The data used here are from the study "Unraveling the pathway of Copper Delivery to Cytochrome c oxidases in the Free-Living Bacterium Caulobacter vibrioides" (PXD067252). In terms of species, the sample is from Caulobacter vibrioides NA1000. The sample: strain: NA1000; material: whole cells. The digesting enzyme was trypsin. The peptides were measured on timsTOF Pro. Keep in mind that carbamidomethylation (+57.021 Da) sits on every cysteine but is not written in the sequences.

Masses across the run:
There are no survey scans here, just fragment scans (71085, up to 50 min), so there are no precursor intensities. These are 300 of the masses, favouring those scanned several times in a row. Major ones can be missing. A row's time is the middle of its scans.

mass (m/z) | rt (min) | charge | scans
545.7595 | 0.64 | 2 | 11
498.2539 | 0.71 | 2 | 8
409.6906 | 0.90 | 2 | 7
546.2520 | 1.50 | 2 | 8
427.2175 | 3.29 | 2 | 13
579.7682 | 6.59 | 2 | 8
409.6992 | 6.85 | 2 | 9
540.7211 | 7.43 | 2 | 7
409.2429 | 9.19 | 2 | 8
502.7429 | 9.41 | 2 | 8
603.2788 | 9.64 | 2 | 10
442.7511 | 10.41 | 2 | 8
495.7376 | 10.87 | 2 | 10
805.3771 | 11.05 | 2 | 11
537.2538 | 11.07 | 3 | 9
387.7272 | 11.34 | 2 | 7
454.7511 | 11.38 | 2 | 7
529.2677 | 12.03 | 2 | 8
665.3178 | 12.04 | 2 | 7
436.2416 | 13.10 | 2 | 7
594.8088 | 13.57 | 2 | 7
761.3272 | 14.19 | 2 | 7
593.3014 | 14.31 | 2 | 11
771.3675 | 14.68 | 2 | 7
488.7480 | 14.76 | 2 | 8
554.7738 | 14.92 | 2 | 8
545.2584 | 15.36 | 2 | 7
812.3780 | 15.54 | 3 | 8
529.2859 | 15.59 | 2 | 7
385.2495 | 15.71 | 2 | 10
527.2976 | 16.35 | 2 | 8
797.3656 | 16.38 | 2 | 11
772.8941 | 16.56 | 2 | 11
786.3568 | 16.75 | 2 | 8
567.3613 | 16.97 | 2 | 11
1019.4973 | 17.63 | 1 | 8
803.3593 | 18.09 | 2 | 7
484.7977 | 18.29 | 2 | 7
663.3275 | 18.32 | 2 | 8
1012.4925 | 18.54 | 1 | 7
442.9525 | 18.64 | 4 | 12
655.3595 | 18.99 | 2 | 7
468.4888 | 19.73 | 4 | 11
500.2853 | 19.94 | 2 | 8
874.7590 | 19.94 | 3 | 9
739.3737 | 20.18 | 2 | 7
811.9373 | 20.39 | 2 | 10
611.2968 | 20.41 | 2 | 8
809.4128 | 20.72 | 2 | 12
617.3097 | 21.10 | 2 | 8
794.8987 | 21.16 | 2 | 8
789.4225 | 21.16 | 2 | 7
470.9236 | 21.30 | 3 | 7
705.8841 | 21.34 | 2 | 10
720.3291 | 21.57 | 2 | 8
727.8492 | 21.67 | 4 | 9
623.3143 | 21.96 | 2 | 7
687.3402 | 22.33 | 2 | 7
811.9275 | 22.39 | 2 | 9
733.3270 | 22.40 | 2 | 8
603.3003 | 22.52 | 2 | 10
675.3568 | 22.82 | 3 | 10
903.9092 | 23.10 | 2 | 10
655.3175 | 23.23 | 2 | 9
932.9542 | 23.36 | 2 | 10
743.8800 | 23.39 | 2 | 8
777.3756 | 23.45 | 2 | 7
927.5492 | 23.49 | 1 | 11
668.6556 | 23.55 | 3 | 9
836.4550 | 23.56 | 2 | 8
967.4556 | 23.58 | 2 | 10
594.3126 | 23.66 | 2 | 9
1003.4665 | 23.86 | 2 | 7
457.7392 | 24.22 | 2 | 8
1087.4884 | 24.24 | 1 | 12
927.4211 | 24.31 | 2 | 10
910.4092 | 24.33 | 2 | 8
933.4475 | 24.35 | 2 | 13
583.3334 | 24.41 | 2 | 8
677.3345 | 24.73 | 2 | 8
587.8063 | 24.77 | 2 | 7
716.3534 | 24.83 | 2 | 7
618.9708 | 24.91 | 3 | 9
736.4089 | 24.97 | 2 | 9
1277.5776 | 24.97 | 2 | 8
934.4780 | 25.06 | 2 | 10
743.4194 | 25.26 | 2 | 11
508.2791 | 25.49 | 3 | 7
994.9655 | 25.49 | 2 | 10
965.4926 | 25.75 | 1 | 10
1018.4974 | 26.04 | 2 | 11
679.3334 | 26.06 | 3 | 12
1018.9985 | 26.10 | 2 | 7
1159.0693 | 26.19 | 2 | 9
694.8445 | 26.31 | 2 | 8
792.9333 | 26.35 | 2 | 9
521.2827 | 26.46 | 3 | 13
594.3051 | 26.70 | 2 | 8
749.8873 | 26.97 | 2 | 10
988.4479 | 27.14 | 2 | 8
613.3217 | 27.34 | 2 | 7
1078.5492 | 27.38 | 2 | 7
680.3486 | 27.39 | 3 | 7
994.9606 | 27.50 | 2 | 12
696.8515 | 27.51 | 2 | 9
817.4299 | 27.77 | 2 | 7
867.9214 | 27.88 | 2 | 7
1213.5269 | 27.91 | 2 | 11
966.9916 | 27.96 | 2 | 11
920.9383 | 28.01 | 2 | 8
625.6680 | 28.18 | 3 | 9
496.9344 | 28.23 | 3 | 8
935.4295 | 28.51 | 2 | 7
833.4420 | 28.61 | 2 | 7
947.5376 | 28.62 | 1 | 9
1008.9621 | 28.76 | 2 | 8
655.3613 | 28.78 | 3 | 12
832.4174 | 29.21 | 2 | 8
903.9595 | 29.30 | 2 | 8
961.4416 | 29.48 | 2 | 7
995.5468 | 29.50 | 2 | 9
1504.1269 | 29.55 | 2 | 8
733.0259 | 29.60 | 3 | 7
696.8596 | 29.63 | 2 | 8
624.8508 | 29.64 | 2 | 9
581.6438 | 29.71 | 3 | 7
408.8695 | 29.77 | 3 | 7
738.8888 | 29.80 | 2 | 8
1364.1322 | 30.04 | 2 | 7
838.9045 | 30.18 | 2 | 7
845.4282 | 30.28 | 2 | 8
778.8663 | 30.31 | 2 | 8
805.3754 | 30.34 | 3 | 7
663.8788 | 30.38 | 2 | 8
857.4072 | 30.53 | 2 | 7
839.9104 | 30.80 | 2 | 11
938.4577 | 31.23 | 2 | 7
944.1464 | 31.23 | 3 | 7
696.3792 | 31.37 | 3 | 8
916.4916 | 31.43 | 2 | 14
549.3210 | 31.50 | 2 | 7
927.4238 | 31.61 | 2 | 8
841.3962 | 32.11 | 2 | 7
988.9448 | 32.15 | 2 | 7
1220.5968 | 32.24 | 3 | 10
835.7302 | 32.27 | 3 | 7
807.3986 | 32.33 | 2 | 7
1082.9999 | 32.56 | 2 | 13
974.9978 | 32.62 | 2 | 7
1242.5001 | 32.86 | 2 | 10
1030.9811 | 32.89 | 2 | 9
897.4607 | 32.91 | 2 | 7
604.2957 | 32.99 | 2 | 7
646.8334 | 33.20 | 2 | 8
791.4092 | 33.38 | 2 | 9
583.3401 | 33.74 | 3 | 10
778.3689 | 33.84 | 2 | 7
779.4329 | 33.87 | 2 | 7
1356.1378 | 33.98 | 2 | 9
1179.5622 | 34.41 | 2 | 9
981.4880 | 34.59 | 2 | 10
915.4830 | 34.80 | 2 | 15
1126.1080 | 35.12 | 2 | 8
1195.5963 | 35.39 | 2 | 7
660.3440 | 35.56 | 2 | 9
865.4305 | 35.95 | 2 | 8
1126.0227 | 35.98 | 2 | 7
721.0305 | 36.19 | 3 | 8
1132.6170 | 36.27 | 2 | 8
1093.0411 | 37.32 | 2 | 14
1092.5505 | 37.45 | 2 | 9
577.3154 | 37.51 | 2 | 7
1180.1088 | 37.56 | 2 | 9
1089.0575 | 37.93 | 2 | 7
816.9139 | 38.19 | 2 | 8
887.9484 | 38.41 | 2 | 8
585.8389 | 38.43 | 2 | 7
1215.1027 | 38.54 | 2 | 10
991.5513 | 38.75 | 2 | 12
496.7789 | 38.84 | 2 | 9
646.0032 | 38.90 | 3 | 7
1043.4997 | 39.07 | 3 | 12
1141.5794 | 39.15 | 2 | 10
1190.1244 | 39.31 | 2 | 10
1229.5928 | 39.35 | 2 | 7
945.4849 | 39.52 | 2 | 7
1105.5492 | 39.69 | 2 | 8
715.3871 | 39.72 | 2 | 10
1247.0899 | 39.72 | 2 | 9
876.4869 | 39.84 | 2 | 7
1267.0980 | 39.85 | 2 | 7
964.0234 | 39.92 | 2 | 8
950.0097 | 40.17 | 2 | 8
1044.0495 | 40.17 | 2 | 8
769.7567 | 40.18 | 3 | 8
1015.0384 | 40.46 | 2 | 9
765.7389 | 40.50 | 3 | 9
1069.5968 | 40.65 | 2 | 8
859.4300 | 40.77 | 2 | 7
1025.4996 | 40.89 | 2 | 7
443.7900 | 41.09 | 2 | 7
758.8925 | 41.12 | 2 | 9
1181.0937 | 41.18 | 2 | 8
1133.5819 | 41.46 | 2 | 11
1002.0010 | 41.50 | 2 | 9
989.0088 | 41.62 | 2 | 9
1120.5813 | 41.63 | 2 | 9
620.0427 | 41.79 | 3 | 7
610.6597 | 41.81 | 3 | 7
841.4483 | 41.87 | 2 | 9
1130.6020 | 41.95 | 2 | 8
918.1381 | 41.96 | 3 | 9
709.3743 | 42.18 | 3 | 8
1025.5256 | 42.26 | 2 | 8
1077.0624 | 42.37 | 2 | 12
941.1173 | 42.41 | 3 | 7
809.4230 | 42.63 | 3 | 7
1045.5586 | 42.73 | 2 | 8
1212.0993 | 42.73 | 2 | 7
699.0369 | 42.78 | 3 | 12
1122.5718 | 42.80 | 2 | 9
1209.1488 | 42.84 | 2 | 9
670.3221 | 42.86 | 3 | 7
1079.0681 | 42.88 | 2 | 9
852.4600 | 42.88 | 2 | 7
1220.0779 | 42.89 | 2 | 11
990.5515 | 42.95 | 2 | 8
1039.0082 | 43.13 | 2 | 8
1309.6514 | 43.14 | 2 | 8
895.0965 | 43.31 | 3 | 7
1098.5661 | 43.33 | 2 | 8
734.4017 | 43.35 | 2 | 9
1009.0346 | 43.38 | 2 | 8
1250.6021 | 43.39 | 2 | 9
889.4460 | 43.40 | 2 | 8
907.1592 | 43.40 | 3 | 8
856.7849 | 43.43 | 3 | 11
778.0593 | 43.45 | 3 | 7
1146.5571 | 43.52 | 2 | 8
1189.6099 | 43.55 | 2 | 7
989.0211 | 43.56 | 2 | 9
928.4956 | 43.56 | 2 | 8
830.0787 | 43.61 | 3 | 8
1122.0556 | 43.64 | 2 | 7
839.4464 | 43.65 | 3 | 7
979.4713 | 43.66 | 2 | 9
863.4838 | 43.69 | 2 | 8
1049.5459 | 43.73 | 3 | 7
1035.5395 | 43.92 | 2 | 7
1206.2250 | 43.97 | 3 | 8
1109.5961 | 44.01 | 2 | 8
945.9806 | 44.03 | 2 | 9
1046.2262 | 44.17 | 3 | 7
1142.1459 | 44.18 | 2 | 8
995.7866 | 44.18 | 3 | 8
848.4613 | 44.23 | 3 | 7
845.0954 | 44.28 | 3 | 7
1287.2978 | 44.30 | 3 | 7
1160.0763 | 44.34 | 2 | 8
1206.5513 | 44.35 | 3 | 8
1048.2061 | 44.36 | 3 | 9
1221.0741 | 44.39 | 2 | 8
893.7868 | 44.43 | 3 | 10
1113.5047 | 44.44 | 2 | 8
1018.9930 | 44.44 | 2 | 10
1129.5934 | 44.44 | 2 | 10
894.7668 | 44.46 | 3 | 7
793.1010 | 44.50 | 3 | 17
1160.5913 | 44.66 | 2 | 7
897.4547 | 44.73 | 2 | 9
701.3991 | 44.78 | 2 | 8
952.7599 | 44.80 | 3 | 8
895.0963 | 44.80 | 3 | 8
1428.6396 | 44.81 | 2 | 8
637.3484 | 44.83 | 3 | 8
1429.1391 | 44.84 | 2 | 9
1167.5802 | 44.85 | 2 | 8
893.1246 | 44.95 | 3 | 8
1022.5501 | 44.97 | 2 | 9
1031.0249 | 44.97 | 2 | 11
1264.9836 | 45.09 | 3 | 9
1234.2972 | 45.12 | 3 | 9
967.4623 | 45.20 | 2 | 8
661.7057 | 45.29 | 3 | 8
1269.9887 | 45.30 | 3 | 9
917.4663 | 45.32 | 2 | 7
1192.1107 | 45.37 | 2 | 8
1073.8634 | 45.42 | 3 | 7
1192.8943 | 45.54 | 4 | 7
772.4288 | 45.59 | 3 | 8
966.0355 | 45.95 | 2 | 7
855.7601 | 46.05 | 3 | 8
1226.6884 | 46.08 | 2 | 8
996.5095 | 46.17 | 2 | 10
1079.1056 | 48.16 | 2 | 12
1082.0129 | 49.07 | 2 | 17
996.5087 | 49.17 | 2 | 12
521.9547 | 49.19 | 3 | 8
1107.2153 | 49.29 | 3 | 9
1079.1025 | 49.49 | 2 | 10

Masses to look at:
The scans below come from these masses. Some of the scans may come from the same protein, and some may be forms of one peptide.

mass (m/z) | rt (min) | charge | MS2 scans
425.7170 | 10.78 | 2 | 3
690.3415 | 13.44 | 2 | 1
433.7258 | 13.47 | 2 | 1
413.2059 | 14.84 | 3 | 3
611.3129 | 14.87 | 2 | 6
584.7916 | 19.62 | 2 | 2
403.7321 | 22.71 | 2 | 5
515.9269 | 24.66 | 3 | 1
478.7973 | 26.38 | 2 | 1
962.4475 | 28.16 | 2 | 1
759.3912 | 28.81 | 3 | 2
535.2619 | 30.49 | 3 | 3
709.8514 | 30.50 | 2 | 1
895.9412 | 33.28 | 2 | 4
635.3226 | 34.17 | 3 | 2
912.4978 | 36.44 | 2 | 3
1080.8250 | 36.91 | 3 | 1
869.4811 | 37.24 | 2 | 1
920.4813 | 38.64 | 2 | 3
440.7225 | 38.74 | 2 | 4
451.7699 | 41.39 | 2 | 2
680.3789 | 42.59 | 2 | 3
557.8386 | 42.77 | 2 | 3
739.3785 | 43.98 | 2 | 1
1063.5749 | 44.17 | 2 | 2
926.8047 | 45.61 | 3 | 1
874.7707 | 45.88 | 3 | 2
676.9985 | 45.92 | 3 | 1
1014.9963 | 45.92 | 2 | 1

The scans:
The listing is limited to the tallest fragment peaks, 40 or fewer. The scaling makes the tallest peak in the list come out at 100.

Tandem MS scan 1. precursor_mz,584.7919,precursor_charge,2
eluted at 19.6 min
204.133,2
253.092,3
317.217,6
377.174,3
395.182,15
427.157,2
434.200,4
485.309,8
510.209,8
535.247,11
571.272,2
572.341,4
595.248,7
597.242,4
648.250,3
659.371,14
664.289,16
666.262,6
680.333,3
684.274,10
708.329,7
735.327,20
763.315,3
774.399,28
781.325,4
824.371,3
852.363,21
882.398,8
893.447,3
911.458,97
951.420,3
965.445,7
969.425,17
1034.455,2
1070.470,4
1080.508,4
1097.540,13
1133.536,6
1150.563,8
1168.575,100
First choice: AWHDSSPAIGK
Confidence: 99%
Runners-up: none
Peak assignments: 204.133 (y2), 253.092 (internal-HD), 317.217 (y3), 377.174 (b3-18), 395.182 (b3), 427.157 (internal-HDSS), 485.309 (y5), 510.209 (b4), 572.341 (y6), 597.242 (b5), 659.371 (y7), 666.262 (b6-18), 684.274 (b6), 763.315 (b7-18), 774.399 (y8), 781.325 (b7), 824.371 (a8), 852.363 (b8), 893.447 (y9-18), 911.458 (y9), 965.445 (b9), 1080.508 (y10-17), 1097.540 (y10), 1168.575 (precursor)
Likely also present: VTSFAETSDGR/2 at m/z 585.28, with 434.200 (y4), 535.247 (y5), 664.289 (y6), 735.327 (y7), 882.398 (y8), 969.425 (y9), 1070.470 (y10)

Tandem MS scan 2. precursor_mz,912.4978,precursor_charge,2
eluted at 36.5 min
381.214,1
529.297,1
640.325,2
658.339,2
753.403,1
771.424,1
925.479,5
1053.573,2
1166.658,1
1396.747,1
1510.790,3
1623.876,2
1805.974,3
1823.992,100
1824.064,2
First choice: SLINTEIKPFTAQAYK
Confidence: 99%
Runners-up: none
Peak assignments: 381.214 (y3), 529.297 (b5), 640.325 (b6-18), 658.339 (b6), 771.424 (b7), 925.479 (y8), 1053.573 (y9), 1166.658 (y10), 1396.747 (y12), 1510.790 (y13), 1623.876 (y14), 1823.992 (precursor)

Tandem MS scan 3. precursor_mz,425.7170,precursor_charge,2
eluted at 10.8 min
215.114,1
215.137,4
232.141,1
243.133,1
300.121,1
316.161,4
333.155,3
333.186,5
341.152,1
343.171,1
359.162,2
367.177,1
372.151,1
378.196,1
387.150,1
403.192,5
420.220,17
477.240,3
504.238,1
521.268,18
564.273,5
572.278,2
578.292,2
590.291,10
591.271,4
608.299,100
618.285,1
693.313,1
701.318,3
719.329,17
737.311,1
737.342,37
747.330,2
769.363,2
First choice: LESTSTGR
Confidence: 99%
Runners-up: none
Peak assignments: 215.114 (y2-17), 215.137 (a2), 232.141 (y2), 243.133 (b2), 316.161 (y3-17), 333.186 (y3), 403.192 (y4-17), 420.220 (y4), 504.238 (y5-17), 521.268 (y5), 590.291 (y6-18), 591.271 (y6-17), 608.299 (y6), 719.329 (y7-18), 737.342 (y7)

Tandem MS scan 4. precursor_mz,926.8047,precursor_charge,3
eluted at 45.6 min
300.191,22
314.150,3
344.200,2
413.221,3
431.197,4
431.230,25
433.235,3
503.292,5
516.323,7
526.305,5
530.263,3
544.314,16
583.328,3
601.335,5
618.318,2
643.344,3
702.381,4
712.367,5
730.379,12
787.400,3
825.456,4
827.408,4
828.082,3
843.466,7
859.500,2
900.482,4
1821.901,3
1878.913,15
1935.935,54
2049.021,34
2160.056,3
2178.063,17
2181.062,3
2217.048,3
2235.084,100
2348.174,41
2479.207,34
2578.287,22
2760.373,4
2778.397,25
First choice: SIVMIGEIGGSAEEEAAQFLKDEAKR
Confidence: 90%
Runners-up: none
Peak assignments: 300.191 (b3), 344.200 (internal-IVM), 413.221 (b4-18), 431.197 (internal-MIGE), 431.230 (b4), 503.292 (y4), 516.323 (a5), 526.305 (b5-18), 544.314 (b5), 583.328 (b6-18), 601.335 (b6), 618.318 (y5), 702.381 (a7), 712.367 (b7-18), 730.379 (b7), 825.456 (b8-18), 843.466 (b8), 859.500 (y7), 900.482 (b9), 1821.901 (y16), 1878.913 (y17), 1935.935 (y18), 2049.021 (y19), 2160.056 (y20-18), 2178.063 (y20), 2217.048 (y21-18), 2235.084 (y21), 2348.174 (y22), 2479.207 (y23), 2578.287 (y24), 2778.397 (precursor)

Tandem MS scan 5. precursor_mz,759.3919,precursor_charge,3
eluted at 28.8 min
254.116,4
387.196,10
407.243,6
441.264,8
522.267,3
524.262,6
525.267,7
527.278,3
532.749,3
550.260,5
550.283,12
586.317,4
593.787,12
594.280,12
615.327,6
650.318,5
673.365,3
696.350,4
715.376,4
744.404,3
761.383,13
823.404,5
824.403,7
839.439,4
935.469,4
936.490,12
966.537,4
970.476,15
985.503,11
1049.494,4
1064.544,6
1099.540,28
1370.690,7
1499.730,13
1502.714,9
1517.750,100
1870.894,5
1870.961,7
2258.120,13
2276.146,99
First choice: AHVVGHAAGGNAGLQLALDHPDR
Confidence: 90%
Runners-up: none
Peak assignments: 254.116 (y4-17^2), 387.196 (y3), 407.243 (b4), 524.262 (y4), 550.283 (b13^2), 823.404 (y7), 839.439 (b10-18), 935.469 (y19^2), 936.490 (y8), 985.503 (b21-17^2), 1064.544 (y9), 1099.540 (b13)

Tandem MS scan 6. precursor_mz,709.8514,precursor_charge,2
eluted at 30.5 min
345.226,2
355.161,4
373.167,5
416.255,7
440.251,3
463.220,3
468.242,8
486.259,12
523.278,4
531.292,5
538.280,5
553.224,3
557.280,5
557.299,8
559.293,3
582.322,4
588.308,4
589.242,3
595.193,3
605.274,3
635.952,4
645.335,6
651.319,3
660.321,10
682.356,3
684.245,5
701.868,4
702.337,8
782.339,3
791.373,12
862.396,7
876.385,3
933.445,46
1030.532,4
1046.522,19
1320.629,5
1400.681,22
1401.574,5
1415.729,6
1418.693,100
First choice: EDKIAAMEDAGIR
Confidence: 99%
Runners-up: none
Peak assignments: 345.226 (y3), 355.161 (b3-18), 373.167 (b3), 416.255 (y4), 468.242 (b4-18), 486.259 (b4), 531.292 (y5), 557.299 (b5), 645.335 (y12^2), 660.321 (y6), 791.373 (y7), 862.396 (y8), 933.445 (y9), 1046.522 (y10), 1418.693 (precursor)

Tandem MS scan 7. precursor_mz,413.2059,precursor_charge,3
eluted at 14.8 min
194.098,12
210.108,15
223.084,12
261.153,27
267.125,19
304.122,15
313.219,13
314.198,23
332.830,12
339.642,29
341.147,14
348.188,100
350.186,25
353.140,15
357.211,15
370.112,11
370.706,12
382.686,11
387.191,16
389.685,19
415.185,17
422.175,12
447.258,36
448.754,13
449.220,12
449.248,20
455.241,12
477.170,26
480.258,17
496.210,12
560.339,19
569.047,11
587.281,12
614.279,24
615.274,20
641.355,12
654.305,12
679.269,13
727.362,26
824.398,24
First choice: HM(+15.99)GHAGAIVSGGK
Confidence: 99%
Runners-up: none
Peak assignments: 261.153 (y3), 304.122 (b6^2), 339.642 (b7^2), 348.188 (y4), 357.211 (internal-IVSG), 415.185 (b4-64), 447.258 (y5), 448.754 (y10^2), 560.339 (y6), 614.279 (b7-64), 727.362 (b8-64)

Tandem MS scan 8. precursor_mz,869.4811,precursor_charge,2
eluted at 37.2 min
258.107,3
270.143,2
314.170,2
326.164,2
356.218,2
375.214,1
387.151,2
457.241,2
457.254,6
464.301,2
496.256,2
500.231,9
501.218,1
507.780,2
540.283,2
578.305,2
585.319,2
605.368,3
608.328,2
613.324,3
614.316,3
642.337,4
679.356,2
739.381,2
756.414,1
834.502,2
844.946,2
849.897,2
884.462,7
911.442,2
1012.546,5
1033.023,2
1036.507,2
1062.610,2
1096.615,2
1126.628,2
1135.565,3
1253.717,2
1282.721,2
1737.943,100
First choice: LGEAELLKELGQPNAR
Confidence: 90%
Runners-up: none
Peak assignments: 457.254 (y4), 500.231 (b5), 585.319 (y5), 613.324 (b6), 642.337 (y6), 884.462 (y8), 1012.546 (y9), 1096.615 (b10)

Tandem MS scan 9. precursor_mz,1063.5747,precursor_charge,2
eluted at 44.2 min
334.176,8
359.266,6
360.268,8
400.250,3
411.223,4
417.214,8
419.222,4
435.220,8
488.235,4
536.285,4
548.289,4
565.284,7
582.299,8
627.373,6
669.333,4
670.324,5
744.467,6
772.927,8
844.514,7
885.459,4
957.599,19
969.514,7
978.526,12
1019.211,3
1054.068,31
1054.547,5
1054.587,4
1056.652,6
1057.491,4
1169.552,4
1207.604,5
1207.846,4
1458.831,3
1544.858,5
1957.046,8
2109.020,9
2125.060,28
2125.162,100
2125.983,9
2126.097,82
First choice: AVYTFSNN(+0.98)TAVLTGDVILVK
Confidence: 45%
Runners-up: AVYTFSN(+0.98)NTAVLTGDVILVK (prob. 40%); anything else (prob. 15%)
Peak assignments for the leading candidate: 334.176 (b3), 359.266 (y3), 417.214 (b4-18), 435.220 (b4), 582.299 (b5), 669.333 (b6), 772.927 (y15^2), 844.514 (y8), 957.599 (y9), 969.514 (y18-18^2), 978.526 (y18^2), 1054.587 (precursor-18^2), 1056.652 (y10), 1169.552 (b11), 1544.858 (y15)

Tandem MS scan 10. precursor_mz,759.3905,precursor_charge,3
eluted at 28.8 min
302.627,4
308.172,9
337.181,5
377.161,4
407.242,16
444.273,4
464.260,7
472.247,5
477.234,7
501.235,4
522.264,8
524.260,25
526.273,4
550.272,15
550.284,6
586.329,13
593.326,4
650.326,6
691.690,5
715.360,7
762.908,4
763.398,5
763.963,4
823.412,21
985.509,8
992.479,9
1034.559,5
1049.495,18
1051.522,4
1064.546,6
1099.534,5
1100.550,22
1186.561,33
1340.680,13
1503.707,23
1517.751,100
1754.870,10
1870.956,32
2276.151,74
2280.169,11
The same precursor as scan 5 and at about the same time. Recurring here: that scan's b4, b13, b13^2, y4, y7 and y9.
First choice: AHVVGHAAGGNAGLQLALDHPDR
Confidence: 90%
Runners-up: none
Peak assignments: 308.172 (b3), 407.242 (b4), 464.260 (b5), 477.234 (b11-18^2), 524.260 (y4), 550.272 (b13^2), 762.908 (b17^2), 823.412 (y7), 985.509 (b21-17^2), 1051.522 (b22^2), 1064.546 (y9), 1099.534 (b13), 1340.680 (b15), 2276.151 (precursor)

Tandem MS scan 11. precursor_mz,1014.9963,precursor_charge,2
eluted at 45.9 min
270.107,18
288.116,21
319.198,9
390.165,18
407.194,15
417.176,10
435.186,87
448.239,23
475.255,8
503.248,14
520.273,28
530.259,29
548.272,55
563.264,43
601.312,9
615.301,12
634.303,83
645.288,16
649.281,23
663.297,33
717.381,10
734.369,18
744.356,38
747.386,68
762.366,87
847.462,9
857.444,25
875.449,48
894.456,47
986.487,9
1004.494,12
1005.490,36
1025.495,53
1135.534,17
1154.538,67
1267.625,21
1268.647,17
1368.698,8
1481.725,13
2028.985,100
First choice: GTEFIDVLEMFLADEATK
Confidence: 99%
Runners-up: none
Peak assignments: 270.107 (b3-18), 288.116 (b3), 319.198 (y3), 407.194 (a4), 417.176 (b4-18), 435.186 (b4), 448.239 (y4), 475.255 (internal-FIDV), 520.273 (a5), 530.259 (b5-18), 548.272 (b5), 563.264 (y5), 634.303 (y6), 645.288 (b6-18), 663.297 (b6), 734.369 (a7), 744.356 (b7-18), 747.386 (y7), 762.366 (b7), 857.444 (b8-18), 875.449 (b8), 894.456 (y8), 986.487 (y17^2), 1004.494 (b9), 1025.495 (y9), 1135.534 (b10), 1154.538 (y10), 1267.625 (y11), 1481.725 (y13), 2028.985 (precursor)

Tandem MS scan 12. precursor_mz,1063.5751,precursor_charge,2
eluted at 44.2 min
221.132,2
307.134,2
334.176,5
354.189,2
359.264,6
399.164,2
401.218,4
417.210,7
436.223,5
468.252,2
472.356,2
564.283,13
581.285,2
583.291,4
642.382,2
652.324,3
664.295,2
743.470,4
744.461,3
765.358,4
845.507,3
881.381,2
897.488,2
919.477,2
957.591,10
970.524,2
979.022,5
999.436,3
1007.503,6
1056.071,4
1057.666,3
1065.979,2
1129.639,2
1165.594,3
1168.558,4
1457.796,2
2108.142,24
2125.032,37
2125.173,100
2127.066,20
First choice: AVYTFSNN(+0.98)TAVLTGDVILVK
Confidence: 55%
Runners-up: AVYTFSN(+0.98)NTAVLTGDVILVK (prob. 15%); AVYTFSNNTAVLTGDVILVK picked at isotope +1 (prob. 15%); anything else (prob. 15%)
Peak assignments for the leading candidate: 334.176 (b3), 359.264 (y3), 417.210 (b4-18), 472.356 (y4), 564.283 (b5-18), 743.470 (y7), 765.358 (b7-18), 881.381 (b8-17), 957.591 (y9), 999.436 (b9), 1457.796 (y14)

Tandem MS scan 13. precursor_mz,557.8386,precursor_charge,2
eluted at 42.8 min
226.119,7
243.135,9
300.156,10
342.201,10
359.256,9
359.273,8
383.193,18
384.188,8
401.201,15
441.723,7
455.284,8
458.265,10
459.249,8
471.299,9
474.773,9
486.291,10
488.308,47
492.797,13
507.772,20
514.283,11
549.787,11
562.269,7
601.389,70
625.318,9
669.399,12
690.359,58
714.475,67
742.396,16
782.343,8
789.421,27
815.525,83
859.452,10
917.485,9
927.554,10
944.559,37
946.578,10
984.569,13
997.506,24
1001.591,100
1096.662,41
First choice: LGETLLEVLK
Confidence: 99%
Runners-up: none
Peak assignments: 243.135 (internal-LE), 300.156 (b3), 342.201 (internal-LEV), 383.193 (b4-18), 401.201 (b4), 455.284 (internal-LLEV), 486.291 (a5), 488.308 (y4), 514.283 (b5), 601.389 (y5), 714.475 (y6), 815.525 (y7), 927.554 (y8-17), 944.559 (y8), 984.569 (y9-17), 1001.591 (y9)

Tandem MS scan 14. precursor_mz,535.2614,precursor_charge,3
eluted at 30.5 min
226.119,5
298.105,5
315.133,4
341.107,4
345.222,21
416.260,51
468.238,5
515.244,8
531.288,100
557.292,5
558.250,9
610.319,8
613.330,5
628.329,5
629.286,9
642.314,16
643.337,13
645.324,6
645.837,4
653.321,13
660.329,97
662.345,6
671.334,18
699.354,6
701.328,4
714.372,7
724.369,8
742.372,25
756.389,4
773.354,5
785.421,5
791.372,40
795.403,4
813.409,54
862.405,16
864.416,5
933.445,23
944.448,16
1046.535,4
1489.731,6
Compared with scan 6, this peptide measures about 185.07 Da heavier. The peaks in common include scan 6's y4, y5, y6, y7, y8, y9, y10 and y12^2. Shifted by that mass: scan 6's b3 to 558.250 (b6 here), b4 to 671.334 (b7 here), b5 to 742.372 (b8 here).
First choice: GGAEDKIAAMEDAGIR
Confidence: 99%
Runners-up: none
Peak assignments: 315.133 (b4), 345.222 (y3), 416.260 (y4), 531.288 (y5), 558.250 (b6), 642.314 (y6-18), 643.337 (a7), 645.324 (y12^2), 653.321 (b7-18), 660.329 (y6), 671.334 (b7), 701.328 (y13-17^2), 714.372 (a8), 724.369 (b8-18), 742.372 (b8), 773.354 (y7-18), 791.372 (y7), 795.403 (b9-18), 813.409 (b9), 862.405 (y8), 933.445 (y9), 944.448 (b10), 1046.535 (y10), 1489.731 (y14)

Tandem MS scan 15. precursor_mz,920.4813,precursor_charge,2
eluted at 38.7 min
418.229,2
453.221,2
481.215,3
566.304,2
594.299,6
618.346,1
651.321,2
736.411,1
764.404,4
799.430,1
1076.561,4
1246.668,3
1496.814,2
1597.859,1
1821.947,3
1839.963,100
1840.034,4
First choice: GGQTHIGLPVFDTVAEAK
Confidence: 90%
Runners-up: none
Peak assignments: 418.229 (y4), 453.221 (a5), 481.215 (b5), 566.304 (a6), 594.299 (b6), 618.346 (y6), 651.321 (b7), 736.411 (a8), 764.404 (b8), 799.430 (y15^2), 1076.561 (y10), 1246.668 (y12), 1496.814 (y14), 1597.859 (y15), 1839.963 (precursor)

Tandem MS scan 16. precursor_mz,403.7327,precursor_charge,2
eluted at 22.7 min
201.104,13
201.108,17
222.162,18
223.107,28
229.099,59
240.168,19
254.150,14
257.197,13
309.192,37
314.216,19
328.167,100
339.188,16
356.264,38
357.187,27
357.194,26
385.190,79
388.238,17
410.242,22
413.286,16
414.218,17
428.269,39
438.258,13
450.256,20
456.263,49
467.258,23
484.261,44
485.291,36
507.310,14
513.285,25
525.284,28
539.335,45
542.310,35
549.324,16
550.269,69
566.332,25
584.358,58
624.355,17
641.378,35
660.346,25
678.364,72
First choice: KKPMVGF
Confidence: 98%
Runners-up: none
Peak assignments: 223.107 (y2), 240.168 (b2-17), 257.197 (b2), 328.167 (internal-PMV), 357.194 (internal-KPM), 385.190 (internal-PMVG), 456.263 (internal-KPMV), 485.291 (b4), 550.269 (y5), 584.358 (b5), 624.355 (b6-17), 641.378 (b6), 678.364 (y6)

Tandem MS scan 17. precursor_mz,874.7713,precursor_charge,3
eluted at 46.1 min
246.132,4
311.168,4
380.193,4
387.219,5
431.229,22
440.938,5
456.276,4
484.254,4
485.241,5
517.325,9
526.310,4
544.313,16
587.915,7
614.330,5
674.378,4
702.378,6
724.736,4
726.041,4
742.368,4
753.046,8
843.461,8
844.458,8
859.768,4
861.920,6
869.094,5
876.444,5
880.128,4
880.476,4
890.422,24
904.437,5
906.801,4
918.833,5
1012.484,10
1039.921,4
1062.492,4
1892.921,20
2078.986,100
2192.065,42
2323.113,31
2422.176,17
Relative to scan 4, this peptide measures about 156.10 Da lighter. Shared peaks include that scan's b4, b5 and b8. Shifted by that mass: that scan's y19 to 1892.921 (y18 here), y21 to 2078.986 (y20 here), y22 to 2192.065 (y21 here), y23 to 2323.113 (y22 here), y24 to 2422.176 (y23 here).
First choice: SIVMIGEIGGSAEEEAAQFLKDEAK
Confidence: 90%
Runners-up: none
Peak assignments: 431.229 (b4), 526.310 (b5-18), 544.313 (b5), 843.461 (b8), 844.458 (b8 M+1), 861.920 (y16^2), 869.094 (precursor-17^3), 890.422 (y17^2), 1892.921 (y18), 2078.986 (y20), 2192.065 (y21), 2323.113 (y22), 2422.176 (y23)

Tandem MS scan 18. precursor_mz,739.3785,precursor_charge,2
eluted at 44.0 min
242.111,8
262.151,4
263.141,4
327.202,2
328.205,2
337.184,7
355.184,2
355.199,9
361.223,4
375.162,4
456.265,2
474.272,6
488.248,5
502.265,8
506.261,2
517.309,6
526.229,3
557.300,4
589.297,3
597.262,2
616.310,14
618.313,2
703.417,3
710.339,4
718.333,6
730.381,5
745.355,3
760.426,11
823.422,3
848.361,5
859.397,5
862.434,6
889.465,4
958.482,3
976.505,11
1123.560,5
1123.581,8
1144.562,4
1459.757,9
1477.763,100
First choice: PGSIFSEGSVGVVSR
Confidence: 90%
Runners-up: none
Peak assignments: 242.111 (b3), 262.151 (y2), 327.202 (a4), 337.184 (b4-18), 355.199 (b4), 361.223 (y3), 474.272 (a5), 502.265 (b5), 517.309 (y5), 589.297 (b6), 703.417 (y7), 718.333 (b7), 730.381 (precursor-18^2), 760.426 (y8), 889.465 (y9), 958.482 (y10-18), 976.505 (y10), 1123.581 (y11), 1477.763 (precursor)

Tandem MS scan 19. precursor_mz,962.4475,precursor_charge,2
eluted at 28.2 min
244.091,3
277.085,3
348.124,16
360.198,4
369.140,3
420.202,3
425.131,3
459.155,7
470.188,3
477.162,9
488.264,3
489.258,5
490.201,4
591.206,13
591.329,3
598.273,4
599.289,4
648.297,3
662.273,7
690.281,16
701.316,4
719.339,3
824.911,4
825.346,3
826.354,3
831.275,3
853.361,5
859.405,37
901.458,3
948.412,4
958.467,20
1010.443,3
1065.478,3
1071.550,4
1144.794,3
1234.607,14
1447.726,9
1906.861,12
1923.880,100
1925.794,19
First choice: M(+15.99)EAEGGVYLVNEQQNAR
Confidence: 99%
Runners-up: none
Peak assignments: 244.091 (internal-NE), 277.085 (b2), 348.124 (b3), 360.198 (y3), 459.155 (b4-18), 470.188 (b5-64), 477.162 (b4), 488.264 (y4), 591.206 (b6), 599.289 (y5-17), 690.281 (b7), 859.405 (y7), 948.412 (b9-18), 958.467 (y8), 1065.478 (b10), 1071.550 (y9), 1234.607 (y10), 1447.726 (y13), 1923.880 (precursor)

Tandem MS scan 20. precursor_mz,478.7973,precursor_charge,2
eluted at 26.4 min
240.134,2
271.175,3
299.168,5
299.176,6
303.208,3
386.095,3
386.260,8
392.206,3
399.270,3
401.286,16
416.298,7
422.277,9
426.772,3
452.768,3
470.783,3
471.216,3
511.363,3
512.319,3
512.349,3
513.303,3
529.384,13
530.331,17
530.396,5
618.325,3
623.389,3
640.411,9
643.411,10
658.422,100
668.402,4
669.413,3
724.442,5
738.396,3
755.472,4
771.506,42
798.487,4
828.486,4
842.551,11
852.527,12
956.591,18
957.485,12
First choice: NAIELLRK
Confidence: 99%
Runners-up: none
Peak assignments: 271.175 (a3), 299.168 (b3), 303.208 (y2), 386.260 (y6^2), 399.270 (y3-17), 416.298 (y3), 512.319 (internal-ELLR), 512.349 (y4-17), 529.384 (y4), 640.411 (y5-18), 658.422 (y5), 771.506 (y6), 842.551 (y7), 956.591 (precursor)

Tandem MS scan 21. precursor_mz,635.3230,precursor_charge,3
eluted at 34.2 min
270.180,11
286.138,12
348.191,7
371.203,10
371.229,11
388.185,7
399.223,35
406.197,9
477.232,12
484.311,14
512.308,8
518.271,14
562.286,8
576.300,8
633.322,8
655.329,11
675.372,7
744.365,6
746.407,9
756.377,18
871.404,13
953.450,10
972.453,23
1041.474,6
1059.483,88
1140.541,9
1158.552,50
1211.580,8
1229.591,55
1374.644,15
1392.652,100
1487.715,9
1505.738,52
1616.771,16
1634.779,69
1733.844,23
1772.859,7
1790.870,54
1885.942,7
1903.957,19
First choice: LGVEIYAVSTDTHFSHK
Confidence: 99%
Runners-up: none
Peak assignments: 270.180 (b3), 286.138 (internal-GVE), 348.191 (internal-IYA), 371.203 (y3), 371.229 (a4), 388.185 (internal-EIY-18), 399.223 (b4), 406.197 (internal-EIY), 477.232 (internal-EIYA), 484.311 (a5), 512.308 (b5), 518.271 (y4), 655.329 (y5), 675.372 (b6), 744.365 (y13-18^2), 746.407 (b7), 756.377 (y6), 871.404 (y7), 972.453 (y8), 1041.474 (y9-18), 1059.483 (y9), 1140.541 (y10-18), 1158.552 (y10), 1211.580 (y11-18), 1229.591 (y11), 1374.644 (y12-18), 1392.652 (y12), 1487.715 (y13-18), 1505.738 (y13), 1616.771 (y14-18), 1634.779 (y14), 1733.844 (y15), 1772.859 (y16-18), 1790.870 (y16), 1903.957 (precursor)

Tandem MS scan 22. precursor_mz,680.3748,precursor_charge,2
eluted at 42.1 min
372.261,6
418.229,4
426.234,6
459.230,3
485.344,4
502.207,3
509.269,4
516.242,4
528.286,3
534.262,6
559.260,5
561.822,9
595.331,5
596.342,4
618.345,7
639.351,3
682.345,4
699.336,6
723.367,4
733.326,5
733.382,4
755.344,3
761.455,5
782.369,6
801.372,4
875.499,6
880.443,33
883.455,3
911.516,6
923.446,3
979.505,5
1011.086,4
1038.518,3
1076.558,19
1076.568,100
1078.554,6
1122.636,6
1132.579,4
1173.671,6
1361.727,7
Relative to scan 15, this peptide measures about 480.21 Da lighter. Recurring here: that scan's y4, y6 and y10.
First choice: IGLPVFDTVAEAK
Confidence: 99%
Runners-up: none
Peak assignments: 418.229 (y4), 595.331 (y11^2), 618.345 (y6), 733.382 (y7), 880.443 (y8), 979.505 (y9), 1076.558 (y10)

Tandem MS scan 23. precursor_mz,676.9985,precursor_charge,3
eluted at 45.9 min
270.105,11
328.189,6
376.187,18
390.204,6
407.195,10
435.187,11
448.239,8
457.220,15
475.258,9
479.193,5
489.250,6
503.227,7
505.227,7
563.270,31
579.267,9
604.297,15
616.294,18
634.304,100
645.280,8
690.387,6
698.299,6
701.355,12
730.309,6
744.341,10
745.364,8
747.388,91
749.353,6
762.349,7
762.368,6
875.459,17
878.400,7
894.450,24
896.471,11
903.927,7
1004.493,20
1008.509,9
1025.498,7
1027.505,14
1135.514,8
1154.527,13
The same neutral mass as scan 11, at another charge and at about the same time. Recurring here: scan 11's b9, y4, y5, y6, y7, y8, y9 and y10.
First choice: GTEFIDVLEMFLADEATK
Confidence: 99%
Runners-up: none
Peak assignments: 270.105 (b3-18), 328.189 (internal-IDV), 376.187 (internal-FID), 390.204 (internal-EFI), 407.195 (a4), 435.187 (b4), 448.239 (y4), 475.258 (internal-FIDV), 505.227 (internal-EFID), 563.270 (y5), 616.294 (y6-18), 634.304 (y6), 645.280 (b6-18), 747.388 (y7), 762.368 (b7), 875.459 (b8), 894.450 (y8), 1004.493 (b9), 1025.498 (y9), 1154.527 (y10)

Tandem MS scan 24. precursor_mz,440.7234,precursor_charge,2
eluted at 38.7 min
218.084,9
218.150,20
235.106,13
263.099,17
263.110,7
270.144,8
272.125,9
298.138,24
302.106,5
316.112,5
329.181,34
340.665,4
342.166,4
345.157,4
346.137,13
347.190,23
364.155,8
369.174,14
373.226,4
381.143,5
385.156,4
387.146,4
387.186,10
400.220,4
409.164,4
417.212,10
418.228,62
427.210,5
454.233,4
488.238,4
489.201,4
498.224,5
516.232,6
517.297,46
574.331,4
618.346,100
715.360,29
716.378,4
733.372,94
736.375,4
Compared with scan 22, the neutral mass is about 479.30 Da lighter. Recurring here: that scan's y4, y6 and y7.
First choice: FDTVAEAK
Confidence: 99%
Runners-up: none
Peak assignments: 218.150 (y2), 235.106 (a2), 263.099 (b2), 272.125 (internal-AEA), 329.181 (y3-18), 346.137 (b3-18), 347.190 (y3), 364.155 (b3), 387.186 (internal-DTVA), 400.220 (y4-18), 418.228 (y4), 517.297 (y5), 618.346 (y6), 715.360 (y7-18), 733.372 (y7)

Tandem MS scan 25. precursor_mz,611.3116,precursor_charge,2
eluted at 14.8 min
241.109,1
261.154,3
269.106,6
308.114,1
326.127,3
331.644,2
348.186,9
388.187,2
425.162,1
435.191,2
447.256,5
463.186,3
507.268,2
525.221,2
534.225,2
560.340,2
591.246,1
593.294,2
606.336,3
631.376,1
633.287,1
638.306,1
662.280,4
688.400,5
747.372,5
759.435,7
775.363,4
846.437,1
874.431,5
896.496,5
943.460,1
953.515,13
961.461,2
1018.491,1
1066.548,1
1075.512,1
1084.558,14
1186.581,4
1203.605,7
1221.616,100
Against scan 7, the neutral mass is about 15.99 Da lighter. The peaks in common include scan 7's y3, y4, y5 and y6. Moved by the same mass, divided by the ion's charge: scan 7's b7^2 to 331.644.
First choice: HMGHAGAIVSGGK
Confidence: 99%
Runners-up: none
Peak assignments: 241.109 (a2), 261.154 (y3), 269.106 (b2), 308.114 (b3-18), 326.127 (b3), 331.644 (b7^2), 348.186 (y4), 388.187 (b8^2), 435.191 (a4), 447.256 (y5), 463.186 (b4), 534.225 (b5), 560.340 (y6), 591.246 (b6), 631.376 (y7), 662.280 (b7), 688.400 (y8), 747.372 (a8), 759.435 (y9), 775.363 (b8), 846.437 (a9), 874.431 (b9), 896.496 (y10), 943.460 (b10-18), 953.515 (y11), 961.461 (b10), 1018.491 (b11), 1066.548 (y12-18), 1075.512 (b12), 1084.558 (y12), 1221.616 (precursor)

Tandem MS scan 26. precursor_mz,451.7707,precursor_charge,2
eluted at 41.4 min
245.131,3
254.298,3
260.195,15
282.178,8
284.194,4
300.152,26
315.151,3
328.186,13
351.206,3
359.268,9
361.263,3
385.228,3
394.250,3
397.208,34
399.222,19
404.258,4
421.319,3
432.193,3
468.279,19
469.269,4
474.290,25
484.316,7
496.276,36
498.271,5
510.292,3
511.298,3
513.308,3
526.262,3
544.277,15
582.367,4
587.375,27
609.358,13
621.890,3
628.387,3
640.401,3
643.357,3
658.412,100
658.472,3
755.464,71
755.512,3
First choice: FPAIN(+0.98)VLK
Confidence: 99%
Runners-up: none
Peak assignments: 245.131 (b2), 260.195 (y2), 282.178 (internal-PAI), 300.152 (internal-AIN(+0.98)), 328.186 (internal-IN(+0.98)V), 359.268 (y3), 397.208 (internal-PAIN(+0.98)), 399.222 (internal-AIN(+0.98)V), 474.290 (y4), 496.276 (internal-PAIN(+0.98)V), 526.262 (b5-18), 544.277 (b5), 587.375 (y5), 609.358 (internal-PAIN(+0.98)VL), 643.357 (b6), 658.412 (y6), 755.464 (y7)

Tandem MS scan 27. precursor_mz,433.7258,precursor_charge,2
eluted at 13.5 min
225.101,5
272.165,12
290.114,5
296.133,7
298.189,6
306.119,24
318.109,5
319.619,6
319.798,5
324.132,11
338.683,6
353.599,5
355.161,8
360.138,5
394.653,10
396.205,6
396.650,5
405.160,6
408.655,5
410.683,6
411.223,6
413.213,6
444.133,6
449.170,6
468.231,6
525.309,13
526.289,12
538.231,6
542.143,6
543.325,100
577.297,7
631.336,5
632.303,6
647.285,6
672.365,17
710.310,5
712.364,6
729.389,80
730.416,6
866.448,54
First choice: HGEPALSR
Confidence: 90%
Runners-up: none
Peak assignments: 272.165 (y5^2), 296.133 (a3), 306.119 (b3-18), 324.132 (b3), 355.161 (internal-GEPA), 411.223 (internal-EPAL), 525.309 (y5-18), 526.289 (y5-17), 543.325 (y5), 672.365 (y6), 712.364 (y7-17), 729.389 (y7), 866.448 (precursor)

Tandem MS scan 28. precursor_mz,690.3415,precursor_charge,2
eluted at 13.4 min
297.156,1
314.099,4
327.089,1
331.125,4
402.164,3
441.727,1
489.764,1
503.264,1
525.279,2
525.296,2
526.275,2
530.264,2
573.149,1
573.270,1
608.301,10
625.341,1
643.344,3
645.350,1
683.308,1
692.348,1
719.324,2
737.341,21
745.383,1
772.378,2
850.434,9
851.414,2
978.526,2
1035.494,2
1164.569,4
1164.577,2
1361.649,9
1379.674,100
Compared with scan 3, the neutral mass is about 529.25 Da heavier. Shared peaks include that scan's y6 and y7. Shifted by that mass: that scan's b2 to 772.378 (b7 here).
First choice: TNDAKLESTSTGR
Confidence: 99%
Runners-up: none
Peak assignments: 314.099 (b3-17), 331.125 (b3), 402.164 (b4), 489.764 (y9^2), 503.264 (y5-18), 525.279 (y10^2), 530.264 (b5), 608.301 (y6), 625.341 (b6-18), 643.344 (b6), 719.324 (y7-18), 737.341 (y7), 772.378 (b7), 850.434 (y8), 978.526 (y9), 1164.577 (y11), 1379.674 (precursor)

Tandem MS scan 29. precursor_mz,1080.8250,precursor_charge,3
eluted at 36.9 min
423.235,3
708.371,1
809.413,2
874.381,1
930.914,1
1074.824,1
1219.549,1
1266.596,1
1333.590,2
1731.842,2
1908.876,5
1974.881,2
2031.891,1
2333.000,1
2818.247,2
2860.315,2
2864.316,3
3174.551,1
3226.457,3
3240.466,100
First choice: GYCVRPASQEANPGMELNGGDEVTDAVFTR
Confidence: 90%
Runners-up: none
Peak assignments: 423.235 (y3), 708.371 (y6), 809.413 (y7), 874.381 (b16^2), 930.914 (b17^2), 1074.824 (precursor-18^3), 1219.549 (b11), 1266.596 (y12), 1333.590 (b12), 1974.881 (b18), 2031.891 (b19), 2333.000 (b22), 2818.247 (b27), 2860.315 (y27), 3240.466 (precursor)

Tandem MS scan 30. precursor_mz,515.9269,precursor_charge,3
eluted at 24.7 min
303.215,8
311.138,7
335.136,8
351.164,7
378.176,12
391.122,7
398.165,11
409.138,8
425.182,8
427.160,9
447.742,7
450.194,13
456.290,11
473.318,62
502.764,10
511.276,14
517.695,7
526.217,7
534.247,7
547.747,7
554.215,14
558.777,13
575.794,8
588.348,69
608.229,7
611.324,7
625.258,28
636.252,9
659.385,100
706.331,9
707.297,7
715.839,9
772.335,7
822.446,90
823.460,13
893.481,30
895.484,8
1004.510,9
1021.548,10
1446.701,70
First choice: no confident match

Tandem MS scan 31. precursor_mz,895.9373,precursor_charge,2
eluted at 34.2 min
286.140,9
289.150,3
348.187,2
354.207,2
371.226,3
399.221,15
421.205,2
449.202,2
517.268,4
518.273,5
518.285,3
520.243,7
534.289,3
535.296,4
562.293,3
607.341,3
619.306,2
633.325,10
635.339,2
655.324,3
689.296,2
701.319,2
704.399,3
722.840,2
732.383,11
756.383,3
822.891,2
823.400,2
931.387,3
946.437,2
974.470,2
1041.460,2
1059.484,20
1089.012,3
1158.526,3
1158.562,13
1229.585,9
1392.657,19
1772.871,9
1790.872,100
Compared with scan 21, the neutral mass is about 113.09 Da lighter. The peaks in common include scan 21's y4, y5, y6, y9, y10, y11 and y12. Moved by the same mass: that scan's b4 to 286.140 (b3 here), b5 to 399.221 (b4 here), b6 to 562.293 (b5 here), b7 to 633.325 (b6 here).
First choice: GVEIYAVSTDTHFSHK
Confidence: 99%
Runners-up: none
Peak assignments: 286.140 (b3), 399.221 (b4), 421.205 (internal-YAVS), 518.273 (y4), 534.289 (a5), 562.293 (b5), 633.325 (b6), 655.324 (y5), 704.399 (a7), 732.383 (b7), 756.383 (y6), 822.891 (b15^2), 823.400 (b15^2 M+1), 1041.460 (y9-18), 1059.484 (y9), 1158.562 (y10), 1229.585 (y11), 1392.657 (y12), 1790.872 (precursor)

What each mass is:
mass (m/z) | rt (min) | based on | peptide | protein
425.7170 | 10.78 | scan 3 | LESTSTGR | OstA-like protein (A0A0H3CDU2)
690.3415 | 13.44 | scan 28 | TNDAKLESTSTGR | OstA-like protein (A0A0H3CDU2)
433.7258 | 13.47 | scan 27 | HGEPALSR | Phosphoglycerate mutase (A0A0H3C9Z2)
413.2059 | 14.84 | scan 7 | HM(+15.99)GHAGAIVSGGK | sucD
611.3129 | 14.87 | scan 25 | HMGHAGAIVSGGK | sucD
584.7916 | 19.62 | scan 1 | AWHDSSPAIGK | Alkyl hydroperoxide reductase C (A0A0H3CDP2)
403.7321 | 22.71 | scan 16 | KKPMVGF | sucD
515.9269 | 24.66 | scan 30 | unlabelled | -
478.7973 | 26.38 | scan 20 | NAIELLRK | Alkyl hydroperoxide reductase C (A0A0H3CDP2)
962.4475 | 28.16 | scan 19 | M(+15.99)EAEGGVYLVNEQQNAR | OstA-like protein (A0A0H3CDU2)
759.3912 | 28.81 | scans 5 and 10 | AHVVGHAAGGNAGLQLALDHPDR | rutD
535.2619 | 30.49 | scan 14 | GGAEDKIAAMEDAGIR | sucD
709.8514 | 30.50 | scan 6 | EDKIAAMEDAGIR | sucD
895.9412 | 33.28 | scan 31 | GVEIYAVSTDTHFSHK | Alkyl hydroperoxide reductase C (A0A0H3CDP2)
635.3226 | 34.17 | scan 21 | LGVEIYAVSTDTHFSHK | Alkyl hydroperoxide reductase C (A0A0H3CDP2)
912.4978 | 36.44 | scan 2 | SLINTEIKPFTAQAYK | Alkyl hydroperoxide reductase C (A0A0H3CDP2)
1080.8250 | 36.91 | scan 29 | GYCVRPASQEANPGMELNGGDEVTDAVFTR | Lipoprotein (A0A0H3CE45)
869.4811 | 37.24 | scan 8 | LGEAELLKELGQPNAR | Lipoprotein (A0A0H3CE45)
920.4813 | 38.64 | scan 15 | GGQTHIGLPVFDTVAEAK | sucD
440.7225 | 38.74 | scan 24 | FDTVAEAK | sucD
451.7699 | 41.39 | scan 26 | FPAIN(+0.98)VLK | fliI
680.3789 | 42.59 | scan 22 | IGLPVFDTVAEAK | sucD
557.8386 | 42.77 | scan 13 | LGETLLEVLK | sucD
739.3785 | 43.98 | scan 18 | PGSIFSEGSVGVVSR | sucD
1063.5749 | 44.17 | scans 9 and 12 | AVYTFSNN(+0.98)TAVLTGDVILVK (modification uncertain) | OstA-like protein (A0A0H3CDU2)
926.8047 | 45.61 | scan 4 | SIVMIGEIGGSAEEEAAQFLKDEAKR | sucD
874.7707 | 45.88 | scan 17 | SIVMIGEIGGSAEEEAAQFLKDEAK | sucD
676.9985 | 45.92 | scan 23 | GTEFIDVLEMFLADEATK | sucD
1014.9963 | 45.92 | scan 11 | GTEFIDVLEMFLADEATK | sucD

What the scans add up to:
- Scans 1, 2, 20, 21 and 31: 5 peptides of Alkyl hydroperoxide reductase C (CCNA_03012, A0A0H3CDP2). These scans cover residues 2-17, 64-91 and 144-151 of its 187 residues.
- Scans 3, 9, 12, 19 and 28: 4 peptides of OstA-like protein (CCNA_03715, A0A0H3CDU2). These scans cover residues 92-108, 112-131 and 147-159 of its 186 residues.
- Scans 4, 6, 7, 11, 13, 14, 15, 16, 17, 18, 22, 23, 24 and 25: 12 peptides of Succinate--CoA ligase [ADP-forming] subunit alpha (sucD, A0A0H3C3C4). These scans cover residues 44-61, 139-153, 185-228, 231-237, 248-276 and 284-293 of its 294 residues.
- Scans 8 and 29: 2 peptides of Lipoprotein (CCNA_03168, A0A0H3CE45). These scans cover residues 65-80 and 212-241 of its 283 residues.